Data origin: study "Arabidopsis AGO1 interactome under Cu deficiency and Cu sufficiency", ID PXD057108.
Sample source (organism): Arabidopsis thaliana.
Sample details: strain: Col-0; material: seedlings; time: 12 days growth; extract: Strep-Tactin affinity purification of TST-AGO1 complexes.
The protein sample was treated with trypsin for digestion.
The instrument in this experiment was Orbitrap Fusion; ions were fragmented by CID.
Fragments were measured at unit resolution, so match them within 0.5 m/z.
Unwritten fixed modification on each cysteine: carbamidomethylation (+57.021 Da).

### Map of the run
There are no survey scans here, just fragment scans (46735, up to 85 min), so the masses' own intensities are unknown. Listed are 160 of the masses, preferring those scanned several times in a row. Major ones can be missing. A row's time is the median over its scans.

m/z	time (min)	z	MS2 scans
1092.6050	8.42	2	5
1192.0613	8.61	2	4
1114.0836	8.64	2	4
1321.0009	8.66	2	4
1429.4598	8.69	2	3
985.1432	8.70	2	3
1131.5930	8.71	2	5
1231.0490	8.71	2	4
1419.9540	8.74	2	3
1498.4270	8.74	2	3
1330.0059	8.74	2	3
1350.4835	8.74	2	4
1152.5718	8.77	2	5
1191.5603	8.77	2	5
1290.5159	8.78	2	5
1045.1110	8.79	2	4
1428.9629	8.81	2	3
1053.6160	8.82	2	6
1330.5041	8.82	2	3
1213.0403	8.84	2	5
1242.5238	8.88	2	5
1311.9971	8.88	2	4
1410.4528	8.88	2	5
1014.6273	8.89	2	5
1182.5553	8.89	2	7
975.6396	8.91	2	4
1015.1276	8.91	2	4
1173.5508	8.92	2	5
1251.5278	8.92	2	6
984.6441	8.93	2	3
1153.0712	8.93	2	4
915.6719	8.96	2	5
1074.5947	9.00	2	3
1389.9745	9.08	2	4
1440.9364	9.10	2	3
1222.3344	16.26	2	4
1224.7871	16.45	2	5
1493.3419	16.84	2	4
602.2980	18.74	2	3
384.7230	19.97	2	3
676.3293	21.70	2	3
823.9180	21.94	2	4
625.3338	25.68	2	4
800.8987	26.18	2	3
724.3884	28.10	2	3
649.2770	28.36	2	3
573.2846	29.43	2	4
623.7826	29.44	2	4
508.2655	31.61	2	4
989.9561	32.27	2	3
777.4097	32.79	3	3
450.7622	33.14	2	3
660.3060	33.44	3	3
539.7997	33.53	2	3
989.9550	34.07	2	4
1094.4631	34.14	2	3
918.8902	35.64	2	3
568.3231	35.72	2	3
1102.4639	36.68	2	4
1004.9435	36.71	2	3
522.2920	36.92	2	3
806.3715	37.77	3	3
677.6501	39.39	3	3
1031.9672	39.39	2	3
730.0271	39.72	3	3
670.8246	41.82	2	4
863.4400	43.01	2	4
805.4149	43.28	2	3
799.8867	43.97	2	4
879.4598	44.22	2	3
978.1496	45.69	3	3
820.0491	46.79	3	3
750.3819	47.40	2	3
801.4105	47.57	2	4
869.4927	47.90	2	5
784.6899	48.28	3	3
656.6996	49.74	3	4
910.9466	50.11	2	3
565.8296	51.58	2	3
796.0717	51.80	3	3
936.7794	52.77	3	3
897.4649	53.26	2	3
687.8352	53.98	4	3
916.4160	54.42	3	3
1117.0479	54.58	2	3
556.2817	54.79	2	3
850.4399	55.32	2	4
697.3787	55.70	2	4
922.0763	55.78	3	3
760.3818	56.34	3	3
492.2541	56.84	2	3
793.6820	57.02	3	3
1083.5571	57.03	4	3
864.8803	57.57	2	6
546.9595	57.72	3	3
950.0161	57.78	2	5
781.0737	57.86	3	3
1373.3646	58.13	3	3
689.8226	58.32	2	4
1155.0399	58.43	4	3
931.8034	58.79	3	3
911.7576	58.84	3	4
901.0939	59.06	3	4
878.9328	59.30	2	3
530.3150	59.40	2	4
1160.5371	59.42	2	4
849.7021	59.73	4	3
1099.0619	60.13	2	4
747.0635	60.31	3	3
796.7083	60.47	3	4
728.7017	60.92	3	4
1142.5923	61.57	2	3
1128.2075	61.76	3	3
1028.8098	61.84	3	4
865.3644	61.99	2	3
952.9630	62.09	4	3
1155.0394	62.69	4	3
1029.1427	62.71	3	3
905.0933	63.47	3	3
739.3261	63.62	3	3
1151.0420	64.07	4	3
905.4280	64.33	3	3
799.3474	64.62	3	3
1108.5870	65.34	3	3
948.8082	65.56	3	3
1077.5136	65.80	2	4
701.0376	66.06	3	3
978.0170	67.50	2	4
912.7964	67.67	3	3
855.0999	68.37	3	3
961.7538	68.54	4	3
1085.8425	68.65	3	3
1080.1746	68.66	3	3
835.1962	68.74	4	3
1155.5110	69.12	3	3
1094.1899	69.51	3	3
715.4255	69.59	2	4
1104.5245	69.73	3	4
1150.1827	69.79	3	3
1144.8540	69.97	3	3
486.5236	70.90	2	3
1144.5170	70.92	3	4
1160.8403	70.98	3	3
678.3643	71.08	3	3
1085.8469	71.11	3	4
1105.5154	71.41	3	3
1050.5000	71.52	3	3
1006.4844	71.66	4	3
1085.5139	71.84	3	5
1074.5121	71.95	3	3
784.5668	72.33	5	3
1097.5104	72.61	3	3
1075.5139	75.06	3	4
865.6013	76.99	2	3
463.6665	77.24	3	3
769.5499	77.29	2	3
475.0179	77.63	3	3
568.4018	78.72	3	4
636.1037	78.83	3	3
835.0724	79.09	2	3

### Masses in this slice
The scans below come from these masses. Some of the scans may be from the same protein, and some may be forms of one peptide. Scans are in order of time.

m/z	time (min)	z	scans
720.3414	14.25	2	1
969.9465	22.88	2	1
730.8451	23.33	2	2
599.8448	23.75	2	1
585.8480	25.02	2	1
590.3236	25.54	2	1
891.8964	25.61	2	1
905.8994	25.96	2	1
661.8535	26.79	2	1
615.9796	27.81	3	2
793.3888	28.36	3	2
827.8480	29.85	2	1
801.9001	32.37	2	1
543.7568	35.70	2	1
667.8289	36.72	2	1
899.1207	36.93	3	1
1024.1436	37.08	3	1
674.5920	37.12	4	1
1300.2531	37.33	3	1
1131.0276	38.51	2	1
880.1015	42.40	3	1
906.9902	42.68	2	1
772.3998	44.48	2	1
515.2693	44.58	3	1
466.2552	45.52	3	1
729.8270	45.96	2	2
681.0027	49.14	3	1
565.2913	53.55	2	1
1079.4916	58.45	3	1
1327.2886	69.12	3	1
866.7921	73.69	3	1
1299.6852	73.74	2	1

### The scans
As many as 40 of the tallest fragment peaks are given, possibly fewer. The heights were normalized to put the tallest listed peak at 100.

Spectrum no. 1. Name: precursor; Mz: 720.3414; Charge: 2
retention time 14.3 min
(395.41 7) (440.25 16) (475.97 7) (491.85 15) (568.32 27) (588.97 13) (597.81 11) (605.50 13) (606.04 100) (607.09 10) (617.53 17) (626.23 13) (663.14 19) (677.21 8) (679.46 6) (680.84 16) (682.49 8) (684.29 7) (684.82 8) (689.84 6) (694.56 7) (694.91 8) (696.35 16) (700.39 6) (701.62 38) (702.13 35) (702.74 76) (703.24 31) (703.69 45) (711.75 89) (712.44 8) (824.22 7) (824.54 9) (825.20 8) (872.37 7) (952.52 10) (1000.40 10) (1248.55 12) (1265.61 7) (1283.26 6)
Fragment annotation:
440.25,y3
568.32,y4
696.35,y5
824.54,y6
952.52,y7
597.81,y9++
626.23,y10++
872.37,b8
1000.40,b9
1265.61,b11
679.46,y5-NH3
1248.55,b11-NH3
711.75,p-H2O++
Interpretation: STGNQQQQQQHR
Match probability: 0.99

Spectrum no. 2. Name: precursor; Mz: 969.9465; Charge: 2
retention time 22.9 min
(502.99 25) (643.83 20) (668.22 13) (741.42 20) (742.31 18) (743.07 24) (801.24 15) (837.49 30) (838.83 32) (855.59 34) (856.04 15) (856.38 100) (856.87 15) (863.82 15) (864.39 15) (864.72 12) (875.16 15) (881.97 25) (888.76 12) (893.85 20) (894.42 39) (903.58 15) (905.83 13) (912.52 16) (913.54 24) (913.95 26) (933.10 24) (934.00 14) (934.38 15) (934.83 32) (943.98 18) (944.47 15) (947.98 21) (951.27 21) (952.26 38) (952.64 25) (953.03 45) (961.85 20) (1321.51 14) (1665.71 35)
Fragment annotation:
863.82,y15++
502.99,b5
801.24,b8-NH3
Interpretation: RGSSDEVSDNCINTEKK
Match probability: 0.60
Runners-up: another sequence or form (0.40)

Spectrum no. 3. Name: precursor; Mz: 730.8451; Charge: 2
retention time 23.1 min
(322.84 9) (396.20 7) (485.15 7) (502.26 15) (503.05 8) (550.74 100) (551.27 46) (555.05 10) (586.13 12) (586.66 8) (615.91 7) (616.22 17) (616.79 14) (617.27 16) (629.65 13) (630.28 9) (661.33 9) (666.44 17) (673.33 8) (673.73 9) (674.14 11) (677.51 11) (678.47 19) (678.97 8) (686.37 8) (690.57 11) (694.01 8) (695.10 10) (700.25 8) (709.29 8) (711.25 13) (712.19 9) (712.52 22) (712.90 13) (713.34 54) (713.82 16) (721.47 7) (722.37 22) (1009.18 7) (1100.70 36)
Fragment annotation:
661.33,y5
502.26,y8++
1100.70,y9
550.74,y9++
Interpretation: TTSAPPNMDDQKR
Match probability: 0.99

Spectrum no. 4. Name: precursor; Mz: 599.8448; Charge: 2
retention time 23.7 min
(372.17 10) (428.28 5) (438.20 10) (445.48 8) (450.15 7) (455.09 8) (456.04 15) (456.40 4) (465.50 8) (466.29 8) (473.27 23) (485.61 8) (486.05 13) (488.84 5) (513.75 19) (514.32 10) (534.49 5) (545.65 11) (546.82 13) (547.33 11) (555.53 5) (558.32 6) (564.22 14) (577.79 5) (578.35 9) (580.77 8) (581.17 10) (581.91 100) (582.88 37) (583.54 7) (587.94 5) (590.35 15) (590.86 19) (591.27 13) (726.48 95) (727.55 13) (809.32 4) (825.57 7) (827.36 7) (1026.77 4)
Fragment annotation:
372.17,y3
558.32,y5
726.48,y7
825.57,y8
1026.77,y10
513.75,y10++
473.27,b5
827.36,b9
455.09,b5-H2O
456.04,b5-NH3
809.32,b9-H2O
590.86,p-H2O++
727.55,y7 13C
Interpretation: TASNVPASVPKK
Match probability: 0.90

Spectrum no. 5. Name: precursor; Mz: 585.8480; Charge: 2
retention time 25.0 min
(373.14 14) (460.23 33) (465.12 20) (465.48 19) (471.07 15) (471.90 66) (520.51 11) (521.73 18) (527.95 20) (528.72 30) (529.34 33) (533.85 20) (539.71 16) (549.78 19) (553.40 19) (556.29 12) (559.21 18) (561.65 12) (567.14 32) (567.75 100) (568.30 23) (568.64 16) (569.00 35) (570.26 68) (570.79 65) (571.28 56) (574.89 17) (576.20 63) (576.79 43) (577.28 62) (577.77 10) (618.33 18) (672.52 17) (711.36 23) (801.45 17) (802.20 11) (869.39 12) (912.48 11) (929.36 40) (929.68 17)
Fragment annotation:
460.23,y4
559.21,y5
672.52,y6
801.45,y7
929.36,y8
465.12,y8++
529.34,y9++
711.36,b6
912.48,y8-NH3
471.07,a4
576.79,p-H2O++
Interpretation: LKQELVGQQK
Match probability: 0.99

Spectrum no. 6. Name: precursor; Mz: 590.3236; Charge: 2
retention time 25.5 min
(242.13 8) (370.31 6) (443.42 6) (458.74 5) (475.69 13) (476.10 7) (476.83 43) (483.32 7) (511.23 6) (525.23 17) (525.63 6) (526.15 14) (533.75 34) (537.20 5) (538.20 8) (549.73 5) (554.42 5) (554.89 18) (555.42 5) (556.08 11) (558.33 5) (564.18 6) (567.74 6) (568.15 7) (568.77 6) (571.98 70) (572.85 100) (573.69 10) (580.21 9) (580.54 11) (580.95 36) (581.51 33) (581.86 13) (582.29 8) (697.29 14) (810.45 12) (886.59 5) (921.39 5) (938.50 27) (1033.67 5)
Fragment annotation:
511.23,y4
697.29,y6
810.45,y7
938.50,y8
533.75,y9++
242.13,b2
370.31,b3
483.32,b4
1033.67,b9
921.39,y8-NH3
580.95,p-H2O++
Interpretation: IKQIGENYSK
Match probability: 0.99

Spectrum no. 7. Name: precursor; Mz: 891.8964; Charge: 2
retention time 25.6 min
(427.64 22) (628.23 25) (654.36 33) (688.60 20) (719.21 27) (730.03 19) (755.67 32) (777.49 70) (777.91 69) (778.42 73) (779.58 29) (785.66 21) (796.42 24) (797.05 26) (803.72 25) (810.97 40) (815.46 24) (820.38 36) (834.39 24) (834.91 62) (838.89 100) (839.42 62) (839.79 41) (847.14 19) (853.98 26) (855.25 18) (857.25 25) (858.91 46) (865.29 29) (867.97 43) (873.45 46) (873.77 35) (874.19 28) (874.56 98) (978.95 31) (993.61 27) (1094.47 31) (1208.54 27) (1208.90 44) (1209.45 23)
Fragment annotation:
1208.90,y10
654.36,y11++
719.21,y12++
777.49,b8
873.45,b9-H2O
Interpretation: GSSDEVSDNCINTEKK
Match probability: 0.90

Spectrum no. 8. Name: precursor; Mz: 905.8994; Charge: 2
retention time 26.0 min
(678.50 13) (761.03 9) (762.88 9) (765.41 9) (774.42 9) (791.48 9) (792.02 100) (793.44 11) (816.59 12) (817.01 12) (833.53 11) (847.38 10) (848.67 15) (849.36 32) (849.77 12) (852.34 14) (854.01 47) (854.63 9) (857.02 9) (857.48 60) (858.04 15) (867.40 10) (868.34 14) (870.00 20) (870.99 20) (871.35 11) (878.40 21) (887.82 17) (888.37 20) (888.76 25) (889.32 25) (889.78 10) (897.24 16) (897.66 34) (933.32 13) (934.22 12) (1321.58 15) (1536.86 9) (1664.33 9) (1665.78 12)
Fragment annotation:
878.40,y7
933.32,b9
Interpretation: RGSSDEVSDNCINTEK
Match probability: 0.60
Runners-up: another sequence or form (0.40)

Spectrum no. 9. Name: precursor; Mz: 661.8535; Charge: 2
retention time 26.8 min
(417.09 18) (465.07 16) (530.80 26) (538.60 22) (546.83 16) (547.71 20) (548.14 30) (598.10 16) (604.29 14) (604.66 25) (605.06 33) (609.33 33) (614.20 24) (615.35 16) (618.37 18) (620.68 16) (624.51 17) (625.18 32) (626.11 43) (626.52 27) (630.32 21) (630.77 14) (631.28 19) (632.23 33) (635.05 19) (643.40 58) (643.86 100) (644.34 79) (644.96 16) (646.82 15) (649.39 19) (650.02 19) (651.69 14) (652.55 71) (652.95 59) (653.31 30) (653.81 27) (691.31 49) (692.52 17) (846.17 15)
Fragment annotation:
691.31,y6
632.23,b5
652.55,p-H2O++
Interpretation: IENFKPHAPNR
Match probability: 0.60
Runners-up: another sequence or form (0.40)

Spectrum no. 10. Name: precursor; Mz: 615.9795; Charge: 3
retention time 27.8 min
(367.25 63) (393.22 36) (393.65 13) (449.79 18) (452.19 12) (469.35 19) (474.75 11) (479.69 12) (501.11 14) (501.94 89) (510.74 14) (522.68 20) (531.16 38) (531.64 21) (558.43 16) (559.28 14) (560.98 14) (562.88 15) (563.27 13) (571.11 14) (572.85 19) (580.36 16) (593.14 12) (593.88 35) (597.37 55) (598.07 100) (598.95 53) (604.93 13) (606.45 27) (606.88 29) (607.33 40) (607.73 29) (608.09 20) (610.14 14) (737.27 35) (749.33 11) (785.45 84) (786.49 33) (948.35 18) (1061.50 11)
Fragment annotation:
785.45,y7
393.22,y7++
449.79,y8++
737.27,b6
948.35,b8
474.75,b8++
1061.50,b9
531.16,b9++
610.14,p-H2O+++
786.49,y7 13C
Interpretation: SRDYTNPNLPAEQKGR
Match probability: 0.90

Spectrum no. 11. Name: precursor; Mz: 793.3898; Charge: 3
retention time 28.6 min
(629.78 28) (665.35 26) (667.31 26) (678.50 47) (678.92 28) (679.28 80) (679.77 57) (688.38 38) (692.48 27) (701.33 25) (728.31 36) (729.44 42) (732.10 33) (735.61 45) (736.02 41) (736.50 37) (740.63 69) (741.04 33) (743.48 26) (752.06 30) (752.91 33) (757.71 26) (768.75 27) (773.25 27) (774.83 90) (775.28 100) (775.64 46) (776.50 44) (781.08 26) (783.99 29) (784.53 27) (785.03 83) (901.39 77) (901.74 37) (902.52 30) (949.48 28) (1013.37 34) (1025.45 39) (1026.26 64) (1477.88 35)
Fragment annotation:
667.31,y6
901.39,y8
701.33,y13++
1025.45,y19++
1477.88,b14
692.48,y13-H2O++
949.48,a9
Interpretation: RGDPYSEGDSTALKPHSNPPPR
Match probability: 0.60
Runners-up: another sequence or form (0.40)

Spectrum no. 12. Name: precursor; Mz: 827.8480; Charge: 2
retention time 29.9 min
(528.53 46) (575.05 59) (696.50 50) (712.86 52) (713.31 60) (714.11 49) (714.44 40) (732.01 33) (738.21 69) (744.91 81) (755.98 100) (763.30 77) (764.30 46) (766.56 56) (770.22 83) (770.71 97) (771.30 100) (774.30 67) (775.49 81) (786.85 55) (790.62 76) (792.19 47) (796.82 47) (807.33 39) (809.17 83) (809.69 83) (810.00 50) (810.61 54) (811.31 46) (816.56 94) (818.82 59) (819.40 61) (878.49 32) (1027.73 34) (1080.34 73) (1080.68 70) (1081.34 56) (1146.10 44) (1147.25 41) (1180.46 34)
Fragment annotation:
878.49,y7
1080.34,y9
755.98,y13++
575.05,b6
818.82,p-H2O++
Interpretation: GSSDEVSDNCINTEK
Match probability: 0.90

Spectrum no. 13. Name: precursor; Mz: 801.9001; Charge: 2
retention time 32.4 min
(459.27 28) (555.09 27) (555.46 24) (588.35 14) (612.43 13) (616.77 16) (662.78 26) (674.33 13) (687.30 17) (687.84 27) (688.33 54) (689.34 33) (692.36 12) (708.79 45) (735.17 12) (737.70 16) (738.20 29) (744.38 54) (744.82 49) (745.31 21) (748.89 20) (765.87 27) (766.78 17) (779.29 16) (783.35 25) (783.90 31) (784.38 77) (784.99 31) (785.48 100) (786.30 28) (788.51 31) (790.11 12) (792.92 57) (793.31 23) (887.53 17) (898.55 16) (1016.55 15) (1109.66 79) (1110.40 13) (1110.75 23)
Fragment annotation:
688.33,y6
785.48,y7
898.55,y8
1109.66,y10
555.46,y10++
612.43,y11++
662.78,y12++
744.38,y13++
687.30,b6-H2O
792.92,p-H2O++
786.30,y7 13C
Interpretation: DYTNPNLPAEQKGR
Match probability: 0.99

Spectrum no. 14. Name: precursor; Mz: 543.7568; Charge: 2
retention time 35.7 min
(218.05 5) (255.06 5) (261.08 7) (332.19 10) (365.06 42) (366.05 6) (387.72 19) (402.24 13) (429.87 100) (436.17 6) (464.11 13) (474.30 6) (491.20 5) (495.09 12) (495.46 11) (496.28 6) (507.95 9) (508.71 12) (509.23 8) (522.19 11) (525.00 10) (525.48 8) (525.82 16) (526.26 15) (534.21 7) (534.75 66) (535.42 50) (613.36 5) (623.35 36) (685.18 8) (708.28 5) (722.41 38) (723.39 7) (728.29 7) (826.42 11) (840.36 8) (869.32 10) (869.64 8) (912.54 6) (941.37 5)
Fragment annotation:
261.08,y2
332.19,y3
495.09,y4
623.35,y5
722.41,y6
869.32,y7
218.05,b2
365.06,b3
464.11,b4
826.42,b7
436.17,a4
912.54,a8
534.75,p-H2O++
366.05,b3 13C
723.39,y6 13C
Interpretation: CGFVQYANK
Match probability: 0.99

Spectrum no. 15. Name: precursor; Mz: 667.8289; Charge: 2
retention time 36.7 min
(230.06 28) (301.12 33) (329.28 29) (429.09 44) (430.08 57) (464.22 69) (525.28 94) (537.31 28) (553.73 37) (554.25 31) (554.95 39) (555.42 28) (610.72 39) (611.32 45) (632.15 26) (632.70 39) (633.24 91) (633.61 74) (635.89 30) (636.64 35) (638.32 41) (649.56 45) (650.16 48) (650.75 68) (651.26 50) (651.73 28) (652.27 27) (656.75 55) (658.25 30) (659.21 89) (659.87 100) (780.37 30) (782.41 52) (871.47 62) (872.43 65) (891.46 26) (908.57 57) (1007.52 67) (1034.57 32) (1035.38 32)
Fragment annotation:
871.47,y8
1034.57,y9
301.12,b2
464.22,b3
658.25,y6-NH3
329.28,y6-H2O++
659.21,p-H2O++
Interpretation: YHYPVIDGSQR
Match probability: 0.90

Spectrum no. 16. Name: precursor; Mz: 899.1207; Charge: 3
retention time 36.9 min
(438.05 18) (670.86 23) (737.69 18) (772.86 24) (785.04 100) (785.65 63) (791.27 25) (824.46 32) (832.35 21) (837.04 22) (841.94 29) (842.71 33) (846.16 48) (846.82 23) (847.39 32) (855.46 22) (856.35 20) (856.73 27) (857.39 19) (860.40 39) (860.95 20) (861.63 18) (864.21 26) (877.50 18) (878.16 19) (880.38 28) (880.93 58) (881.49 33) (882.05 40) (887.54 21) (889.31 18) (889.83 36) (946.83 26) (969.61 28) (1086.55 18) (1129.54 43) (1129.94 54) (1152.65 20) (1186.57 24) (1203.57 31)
Fragment annotation:
785.65,y7
969.61,y9
1203.57,y11
772.86,y14++
1129.94,y21++
438.05,b4
1152.65,b11
864.21,b16++
1186.57,y22++ or y11-NH3
Interpretation: EGHNPSSEKADIQVPHIAPPSQTQK
Match probability: 0.90

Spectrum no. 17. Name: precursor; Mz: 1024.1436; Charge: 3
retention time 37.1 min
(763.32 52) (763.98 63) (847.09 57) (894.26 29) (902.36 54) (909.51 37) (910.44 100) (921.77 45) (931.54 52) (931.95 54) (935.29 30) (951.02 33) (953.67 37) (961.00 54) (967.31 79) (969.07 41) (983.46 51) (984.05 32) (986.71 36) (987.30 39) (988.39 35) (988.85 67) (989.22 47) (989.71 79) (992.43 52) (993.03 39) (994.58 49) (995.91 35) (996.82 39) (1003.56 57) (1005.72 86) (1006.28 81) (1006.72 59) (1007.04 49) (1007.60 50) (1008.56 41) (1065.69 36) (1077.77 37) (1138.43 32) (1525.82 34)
Fragment annotation:
1525.82,y14
1003.56,y20++
994.58,b12
1065.69,b13
Interpretation: SSSAAGYGKGAGAPGSAPAPSTYPDN[Deamidated]SSLSSNR
Match probability: 0.30
Runners-up: SSSAAGYGKGAGAPGSAPAPSTYPDNSSLSSN[Deamidated]R (0.25); another sequence or form (0.45)
Too few site-determining ions to place the modification firmly.

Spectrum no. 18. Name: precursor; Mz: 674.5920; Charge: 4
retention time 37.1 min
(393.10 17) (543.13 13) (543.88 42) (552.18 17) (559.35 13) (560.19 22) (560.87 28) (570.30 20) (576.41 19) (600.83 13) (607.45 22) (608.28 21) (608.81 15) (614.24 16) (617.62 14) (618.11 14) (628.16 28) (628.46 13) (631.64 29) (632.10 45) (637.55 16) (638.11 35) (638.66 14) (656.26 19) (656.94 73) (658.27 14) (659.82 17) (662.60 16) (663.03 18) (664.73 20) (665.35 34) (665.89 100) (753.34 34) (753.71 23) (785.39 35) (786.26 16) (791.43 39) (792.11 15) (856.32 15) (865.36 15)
Fragment annotation:
785.39,y7
791.43,y22+++
856.32,y8 or y24+++
786.26,y7 13C
Interpretation: EGHNPSSEKADIQVPHIAPPSQTQK
Match probability: 0.90

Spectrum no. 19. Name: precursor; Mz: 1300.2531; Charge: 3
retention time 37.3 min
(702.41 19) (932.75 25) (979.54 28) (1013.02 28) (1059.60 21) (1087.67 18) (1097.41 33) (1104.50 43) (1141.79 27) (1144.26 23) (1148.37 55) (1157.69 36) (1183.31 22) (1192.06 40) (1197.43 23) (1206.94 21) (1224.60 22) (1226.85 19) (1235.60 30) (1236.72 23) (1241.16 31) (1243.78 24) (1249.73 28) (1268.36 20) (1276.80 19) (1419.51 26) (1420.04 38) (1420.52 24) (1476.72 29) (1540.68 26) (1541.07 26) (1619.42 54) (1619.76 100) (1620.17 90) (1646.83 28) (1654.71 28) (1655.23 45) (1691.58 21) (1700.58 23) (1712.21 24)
Fragment annotation:
1148.37,y11
1235.60,y12
1476.72,y29++
1619.42,y32++
1655.23,y33++
1712.21,y34++
1141.79,b23++
1420.04,b29++
1541.07,b31++
1646.83,b17-H2O
1236.72,y12 13C
Interpretation: VSTTSDAPTSDSVDTSIDKSTEGSSHASSEISGSSPQEK
Match probability: 0.90

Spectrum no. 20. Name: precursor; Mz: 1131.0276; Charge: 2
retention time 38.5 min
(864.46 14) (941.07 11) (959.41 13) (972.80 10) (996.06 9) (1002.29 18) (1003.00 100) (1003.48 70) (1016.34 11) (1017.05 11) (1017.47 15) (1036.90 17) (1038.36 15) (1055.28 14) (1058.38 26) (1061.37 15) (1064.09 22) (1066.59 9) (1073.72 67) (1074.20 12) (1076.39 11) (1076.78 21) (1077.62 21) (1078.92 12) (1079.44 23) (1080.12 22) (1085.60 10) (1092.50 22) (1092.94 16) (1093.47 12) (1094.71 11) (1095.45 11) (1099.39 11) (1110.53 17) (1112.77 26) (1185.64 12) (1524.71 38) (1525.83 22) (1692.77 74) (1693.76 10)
Fragment annotation:
864.46,y8
1076.39,y10
1524.71,y14
1692.77,y16
1003.00,y20++
1185.64,b14
1525.83,y14 13C
1693.76,y16 13C
Interpretation: GAGAPGSAPAPSTYPDNSSLSSNR
Match probability: 0.90

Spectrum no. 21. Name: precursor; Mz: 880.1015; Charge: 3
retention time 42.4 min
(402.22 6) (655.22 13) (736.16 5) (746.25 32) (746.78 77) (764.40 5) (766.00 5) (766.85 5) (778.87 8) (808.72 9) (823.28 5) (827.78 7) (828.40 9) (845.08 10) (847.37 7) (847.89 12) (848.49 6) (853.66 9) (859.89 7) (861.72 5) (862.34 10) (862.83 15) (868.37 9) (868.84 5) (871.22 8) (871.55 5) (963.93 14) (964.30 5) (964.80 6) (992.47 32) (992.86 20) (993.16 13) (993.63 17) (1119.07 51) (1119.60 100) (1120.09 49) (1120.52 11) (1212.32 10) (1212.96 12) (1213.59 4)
Fragment annotation:
963.93,y18++
992.47,y19++
1119.07,y22++
746.78,y22+++
1212.32,y24++
808.72,y24+++
402.22,b4
655.22,b7
1213.59,y11-NH3
Interpretation: SQGEPGVGGPTNPTESFNRNTGPIPK
Match probability: 0.60
Runners-up: another sequence or form (0.40)

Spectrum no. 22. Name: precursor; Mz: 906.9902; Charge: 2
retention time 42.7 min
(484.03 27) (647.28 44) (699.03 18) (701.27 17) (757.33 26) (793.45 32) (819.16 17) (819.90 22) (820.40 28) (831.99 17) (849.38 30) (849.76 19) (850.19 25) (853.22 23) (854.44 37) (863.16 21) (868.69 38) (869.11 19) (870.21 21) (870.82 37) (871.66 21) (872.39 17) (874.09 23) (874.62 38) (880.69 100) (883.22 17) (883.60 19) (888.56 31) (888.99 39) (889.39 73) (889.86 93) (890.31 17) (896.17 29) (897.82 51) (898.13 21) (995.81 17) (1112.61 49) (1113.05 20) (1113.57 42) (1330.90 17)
Fragment annotation:
1112.61,y10
757.33,y14++
701.27,b7
820.40,b8-H2O
897.82,p-H2O++
Interpretation: SVISDAKHETLSGVLEK
Match probability: 0.90

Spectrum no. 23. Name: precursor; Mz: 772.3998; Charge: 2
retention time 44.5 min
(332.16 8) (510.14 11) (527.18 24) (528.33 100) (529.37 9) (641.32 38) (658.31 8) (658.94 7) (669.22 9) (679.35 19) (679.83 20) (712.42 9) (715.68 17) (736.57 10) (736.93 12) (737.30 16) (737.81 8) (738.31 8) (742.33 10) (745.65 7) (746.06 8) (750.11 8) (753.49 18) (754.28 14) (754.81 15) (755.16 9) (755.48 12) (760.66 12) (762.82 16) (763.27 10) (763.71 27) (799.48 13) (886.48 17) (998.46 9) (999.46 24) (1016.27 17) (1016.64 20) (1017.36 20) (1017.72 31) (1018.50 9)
Fragment annotation:
332.16,y3
528.33,y5
641.32,y6
712.42,y7
799.48,y8
886.48,y9
1017.72,y10
679.83,y13++
715.68,y14++
527.18,b5
658.31,b6
1016.64,b10
998.46,b10-H2O
510.14,b5-NH3 or y5-H2O
999.46,b10-NH3 or y10-H2O
763.71,p-H2O++
529.37,y5 13C
Interpretation: NAQNVMSSALPVNAK
Match probability: 0.99

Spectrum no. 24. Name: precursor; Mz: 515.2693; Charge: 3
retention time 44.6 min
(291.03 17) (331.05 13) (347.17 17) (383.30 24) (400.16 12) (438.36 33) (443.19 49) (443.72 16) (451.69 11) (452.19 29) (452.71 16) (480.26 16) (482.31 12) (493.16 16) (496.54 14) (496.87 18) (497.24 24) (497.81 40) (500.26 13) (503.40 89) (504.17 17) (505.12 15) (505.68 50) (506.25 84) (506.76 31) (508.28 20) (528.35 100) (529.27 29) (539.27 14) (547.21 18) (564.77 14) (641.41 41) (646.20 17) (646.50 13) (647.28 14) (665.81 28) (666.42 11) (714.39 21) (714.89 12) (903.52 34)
Fragment annotation:
528.35,y5
641.41,y6
903.52,b9
452.19,b9++
400.16,y8++ or a4
529.27,y5 13C
Interpretation: NAQNVMSSALPVNAK
Match probability: 0.90

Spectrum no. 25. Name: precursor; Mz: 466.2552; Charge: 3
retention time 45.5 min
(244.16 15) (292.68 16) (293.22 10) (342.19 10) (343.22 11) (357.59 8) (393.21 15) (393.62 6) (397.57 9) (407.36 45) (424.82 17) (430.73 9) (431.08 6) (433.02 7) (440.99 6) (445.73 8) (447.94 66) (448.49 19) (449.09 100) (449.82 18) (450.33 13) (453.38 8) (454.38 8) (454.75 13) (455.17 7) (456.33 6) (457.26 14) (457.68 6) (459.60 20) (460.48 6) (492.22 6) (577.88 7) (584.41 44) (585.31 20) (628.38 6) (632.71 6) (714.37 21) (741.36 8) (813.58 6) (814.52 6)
Fragment annotation:
393.21,y3
492.22,y4
813.58,y7
407.36,y7++
342.19,b3
584.41,b6
292.68,b6++
343.22,b7++
424.82,b8++
453.38,b9++
585.31,b6 13C
Interpretation: EVLGQGTYGVVFK
Match probability: 0.90

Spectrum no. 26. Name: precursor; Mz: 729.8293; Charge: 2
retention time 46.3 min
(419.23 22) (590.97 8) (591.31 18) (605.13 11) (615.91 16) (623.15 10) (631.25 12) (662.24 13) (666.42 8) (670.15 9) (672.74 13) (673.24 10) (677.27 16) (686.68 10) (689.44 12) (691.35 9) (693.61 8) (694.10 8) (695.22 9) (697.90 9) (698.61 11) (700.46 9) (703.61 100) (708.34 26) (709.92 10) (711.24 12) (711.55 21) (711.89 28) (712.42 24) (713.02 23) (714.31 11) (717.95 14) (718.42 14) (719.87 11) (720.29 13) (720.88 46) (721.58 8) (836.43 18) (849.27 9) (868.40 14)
Fragment annotation:
419.23,y3
591.31,y5
662.24,y6
836.43,y8
623.15,b6
868.40,b9
720.88,p-H2O++
Interpretation: ASDYSVSSAGDPFR
Match probability: 0.90

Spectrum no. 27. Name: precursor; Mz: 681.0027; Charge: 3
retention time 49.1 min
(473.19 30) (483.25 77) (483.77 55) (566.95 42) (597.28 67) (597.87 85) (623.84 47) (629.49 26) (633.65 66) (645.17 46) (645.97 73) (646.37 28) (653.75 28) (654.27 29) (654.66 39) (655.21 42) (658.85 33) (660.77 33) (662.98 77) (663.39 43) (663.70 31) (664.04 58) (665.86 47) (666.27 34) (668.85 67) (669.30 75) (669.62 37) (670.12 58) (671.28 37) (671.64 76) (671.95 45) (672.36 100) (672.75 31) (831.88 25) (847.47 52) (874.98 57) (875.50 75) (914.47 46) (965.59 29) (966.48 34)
Fragment annotation:
965.59,y8
597.28,y10++
914.47,y16++
847.47,b8
473.19,b9++
Interpretation: VLQTYNGAPMPSTEQTFR with an M+1 precursor
Match probability: 0.60
Runners-up: another sequence or form (0.40)

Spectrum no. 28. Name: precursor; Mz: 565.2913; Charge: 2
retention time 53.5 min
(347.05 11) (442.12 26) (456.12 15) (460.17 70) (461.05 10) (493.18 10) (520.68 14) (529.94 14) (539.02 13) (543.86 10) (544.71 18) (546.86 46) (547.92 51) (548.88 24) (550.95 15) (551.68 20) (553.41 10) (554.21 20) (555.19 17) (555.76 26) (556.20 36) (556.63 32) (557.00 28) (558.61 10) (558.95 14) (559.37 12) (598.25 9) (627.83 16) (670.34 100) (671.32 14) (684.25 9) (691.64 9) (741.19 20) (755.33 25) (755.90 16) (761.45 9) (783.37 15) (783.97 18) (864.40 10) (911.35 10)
Fragment annotation:
347.05,y3
670.34,y6
783.37,b8
911.35,b9
442.12,b5-H2O
460.17,y4 or b5
556.20,p-H2O++
671.32,y6 13C
Interpretation: ESTAAPLLQEA
Match probability: 0.99

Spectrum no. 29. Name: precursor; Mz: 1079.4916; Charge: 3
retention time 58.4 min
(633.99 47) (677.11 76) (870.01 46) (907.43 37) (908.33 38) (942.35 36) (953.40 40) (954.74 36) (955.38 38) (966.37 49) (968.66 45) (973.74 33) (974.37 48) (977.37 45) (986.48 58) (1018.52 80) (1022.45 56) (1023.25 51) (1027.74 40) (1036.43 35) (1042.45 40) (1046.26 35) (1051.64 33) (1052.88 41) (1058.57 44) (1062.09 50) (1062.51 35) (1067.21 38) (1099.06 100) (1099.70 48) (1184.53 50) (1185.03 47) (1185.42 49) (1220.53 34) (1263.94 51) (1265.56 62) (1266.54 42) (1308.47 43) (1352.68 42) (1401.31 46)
Fragment annotation:
907.43,y7
1265.56,y10
1352.68,y11
1099.06,y18++
1185.03,y20++
1220.53,y21++
1263.94,y22++
986.48,b19++
1266.54,y10 13C
Interpretation: ASDYSVSSAGDPFRSDIQ[Deamidated]SPNFQQEAEFR
Match probability: 0.35
Runners-up: ASDYSVSSAGDPFRSDIQSPNFQQEAEFR with an M+1 precursor (0.15); ASDYSVSSAGDPFR[Deamidated]SDIQSPNFQQEAEFR (0.10); ASDYSVSSAGDPFRSDIQSPN[Deamidated]FQQEAEFR (0.10); another sequence or form (0.30)

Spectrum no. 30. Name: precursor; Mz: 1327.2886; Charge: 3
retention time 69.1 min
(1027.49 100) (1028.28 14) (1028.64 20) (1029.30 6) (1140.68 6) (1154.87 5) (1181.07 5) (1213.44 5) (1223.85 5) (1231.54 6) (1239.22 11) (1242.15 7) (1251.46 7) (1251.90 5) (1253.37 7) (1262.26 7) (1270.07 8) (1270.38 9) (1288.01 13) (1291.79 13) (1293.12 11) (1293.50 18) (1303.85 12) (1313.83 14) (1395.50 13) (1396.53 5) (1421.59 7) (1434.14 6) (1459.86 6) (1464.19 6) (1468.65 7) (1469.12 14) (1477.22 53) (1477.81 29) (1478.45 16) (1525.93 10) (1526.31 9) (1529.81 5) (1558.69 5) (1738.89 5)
Fragment annotation:
1027.49,y10
1140.68,y11
1529.81,y16
1293.12,y27++
1459.86,y30++
1395.50,b13
1477.22,b30++
1525.93,b31++
1396.53,b13 13C
Interpretation: SSHPCYGDTGVAYPQMANTSAIAAAFGGGLPPGITGTNDR
Match probability: 0.60
Runners-up: another sequence or form (0.40)

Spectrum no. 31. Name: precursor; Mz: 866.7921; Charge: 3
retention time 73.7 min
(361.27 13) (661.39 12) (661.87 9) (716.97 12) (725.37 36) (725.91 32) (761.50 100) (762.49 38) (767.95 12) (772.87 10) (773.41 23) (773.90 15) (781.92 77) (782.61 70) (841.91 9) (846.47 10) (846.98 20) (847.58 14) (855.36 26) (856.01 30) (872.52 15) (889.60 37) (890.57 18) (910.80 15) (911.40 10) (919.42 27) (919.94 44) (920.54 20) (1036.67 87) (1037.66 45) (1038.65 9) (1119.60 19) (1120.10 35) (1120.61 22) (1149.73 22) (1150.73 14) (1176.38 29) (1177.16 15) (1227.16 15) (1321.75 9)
Fragment annotation:
361.27,y3
761.50,y7
889.60,y8
1036.67,y9
1149.73,y10
1321.75,b12
661.39,b12++
725.37,b13++
781.92,b14++
855.36,b15++
919.94,b16++
1119.60,b20++
1176.38,b21++
872.52,y8-NH3
772.87,b14-H2O++
846.47,b15-H2O++
910.80,b16-H2O++
762.49,y7 13C
890.57,y8 13C
1037.66,y9 13C
1150.73,y10 13C
Interpretation: NVGHEISENDLLQLFQPFGVITK
Match probability: 0.90

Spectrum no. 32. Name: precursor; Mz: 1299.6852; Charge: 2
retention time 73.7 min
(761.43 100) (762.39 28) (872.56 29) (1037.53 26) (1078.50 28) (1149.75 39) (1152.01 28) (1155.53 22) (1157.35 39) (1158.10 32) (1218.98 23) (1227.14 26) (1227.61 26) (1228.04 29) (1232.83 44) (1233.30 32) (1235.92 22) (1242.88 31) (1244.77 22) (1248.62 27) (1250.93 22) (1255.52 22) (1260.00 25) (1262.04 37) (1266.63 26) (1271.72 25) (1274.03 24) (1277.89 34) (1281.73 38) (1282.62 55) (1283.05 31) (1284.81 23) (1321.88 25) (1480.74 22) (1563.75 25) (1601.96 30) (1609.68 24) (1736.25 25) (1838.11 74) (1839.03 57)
Same neutral mass as scan 31, in a different charge state and at about the same time. Shared peaks include scan 31's b12, y7 and y10.
Fragment annotation:
761.43,y7
1149.75,y10
1277.89,y11
1242.88,y22++
1321.88,b12
1838.11,b16
872.56,y8-NH3
1078.50,b10-NH3
762.39,y7 13C
1839.03,b16 13C
Interpretation: NVGHEISENDLLQLFQPFGVITK
Match probability: 0.60
Runners-up: another sequence or form (0.40)

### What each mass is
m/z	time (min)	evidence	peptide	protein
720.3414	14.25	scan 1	STGNQQQQQQHR	EIF4G
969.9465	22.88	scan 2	RGSSDEVSDNCINTEKK (uncertain)	EIF4G, if the peptide is right
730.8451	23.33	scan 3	TTSAPPNMDDQKR	EIF4G
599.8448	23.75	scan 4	TASNVPASVPKK	EIF4G
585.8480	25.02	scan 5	LKQELVGQQK	ARF7
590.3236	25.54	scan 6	IKQIGENYSK	At1g06690
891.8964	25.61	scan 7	GSSDEVSDNCINTEKK	EIF4G
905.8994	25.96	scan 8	RGSSDEVSDNCINTEK (uncertain)	EIF4G, if the peptide is right
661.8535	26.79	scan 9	IENFKPHAPNR (uncertain)	EIF4G, if the peptide is right
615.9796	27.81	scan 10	SRDYTNPNLPAEQKGR	At1g43190
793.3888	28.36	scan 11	RGDPYSEGDSTALKPHSNPPPR (uncertain)	EIF4G, if the peptide is right
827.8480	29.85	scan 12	GSSDEVSDNCINTEK	EIF4G
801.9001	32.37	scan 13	DYTNPNLPAEQKGR	At1g43190
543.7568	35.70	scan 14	CGFVQYANK	RBP45A
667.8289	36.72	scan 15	YHYPVIDGSQR	EIF4G
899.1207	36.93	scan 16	EGHNPSSEKADIQVPHIAPPSQTQK	EIF4G
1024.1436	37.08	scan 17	SSSAAGYGKGAGAPGSAPAPSTYPDN[Deamidated]SSLSSNR (only a guess)	EIF4G, if the peptide is right
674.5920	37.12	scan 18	EGHNPSSEKADIQVPHIAPPSQTQK	EIF4G
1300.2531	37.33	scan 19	VSTTSDAPTSDSVDTSIDKSTEGSSHASSEISGSSPQEK	EIF4G
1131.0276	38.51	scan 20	GAGAPGSAPAPSTYPDNSSLSSNR	EIF4G
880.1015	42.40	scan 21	SQGEPGVGGPTNPTESFNRNTGPIPK (uncertain)	a variant or close relative of EIF4G, if the peptide is right
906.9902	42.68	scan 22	SVISDAKHETLSGVLEK	EIF4G
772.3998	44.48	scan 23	NAQNVMSSALPVNAK	EIF4G
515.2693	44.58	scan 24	NAQNVMSSALPVNAK	EIF4G
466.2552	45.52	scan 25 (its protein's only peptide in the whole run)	EVLGQGTYGVVFK	CDKD-1 (or a close relative) (rests on one peptide)
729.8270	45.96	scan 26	ASDYSVSSAGDPFR	AGD14
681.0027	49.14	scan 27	VLQTYNGAPMPSTEQTFR with an M+1 precursor (uncertain)	RBP45A, if the peptide is right
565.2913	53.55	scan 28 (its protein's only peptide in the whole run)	ESTAAPLLQEA	At5g64500 (rests on one peptide)
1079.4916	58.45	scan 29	ASDYSVSSAGDPFRSDIQ[Deamidated]SPNFQQEAEFR (only a guess)	AGD14, if the peptide is right
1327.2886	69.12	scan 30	SSHPCYGDTGVAYPQMANTSAIAAAFGGGLPPGITGTNDR (uncertain)	At1g43190, if the peptide is right
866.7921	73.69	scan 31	NVGHEISENDLLQLFQPFGVITK	At1g43190
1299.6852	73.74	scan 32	NVGHEISENDLLQLFQPFGVITK (uncertain)	At1g43190, if the peptide is right

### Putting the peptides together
- Scans 1, 3, 4, 7, 12, 15, 16, 18, 19, 20, 22, 23 and 24: 11 peptides of Eukaryotic translation initiation factor 4G (EIF4G, Q76E23). These scans cover residues 21-32, 42-65, 178-190, 200-211, 226-250, 459-469, 504-518, 678-716, 733-749 and 904-919 of its 1727 residues. Scans 2, 8, 9, 11, 17 and 21 may belong here too.
- Scans 10, 13 and 31: 3 peptides of Polypyrimidine tract-binding protein homolog 3 (At1g43190, Q6ICX4). These scans cover residues 12-34 and 189-204 of its 432 residues. Scans 30 and 32 may belong here too.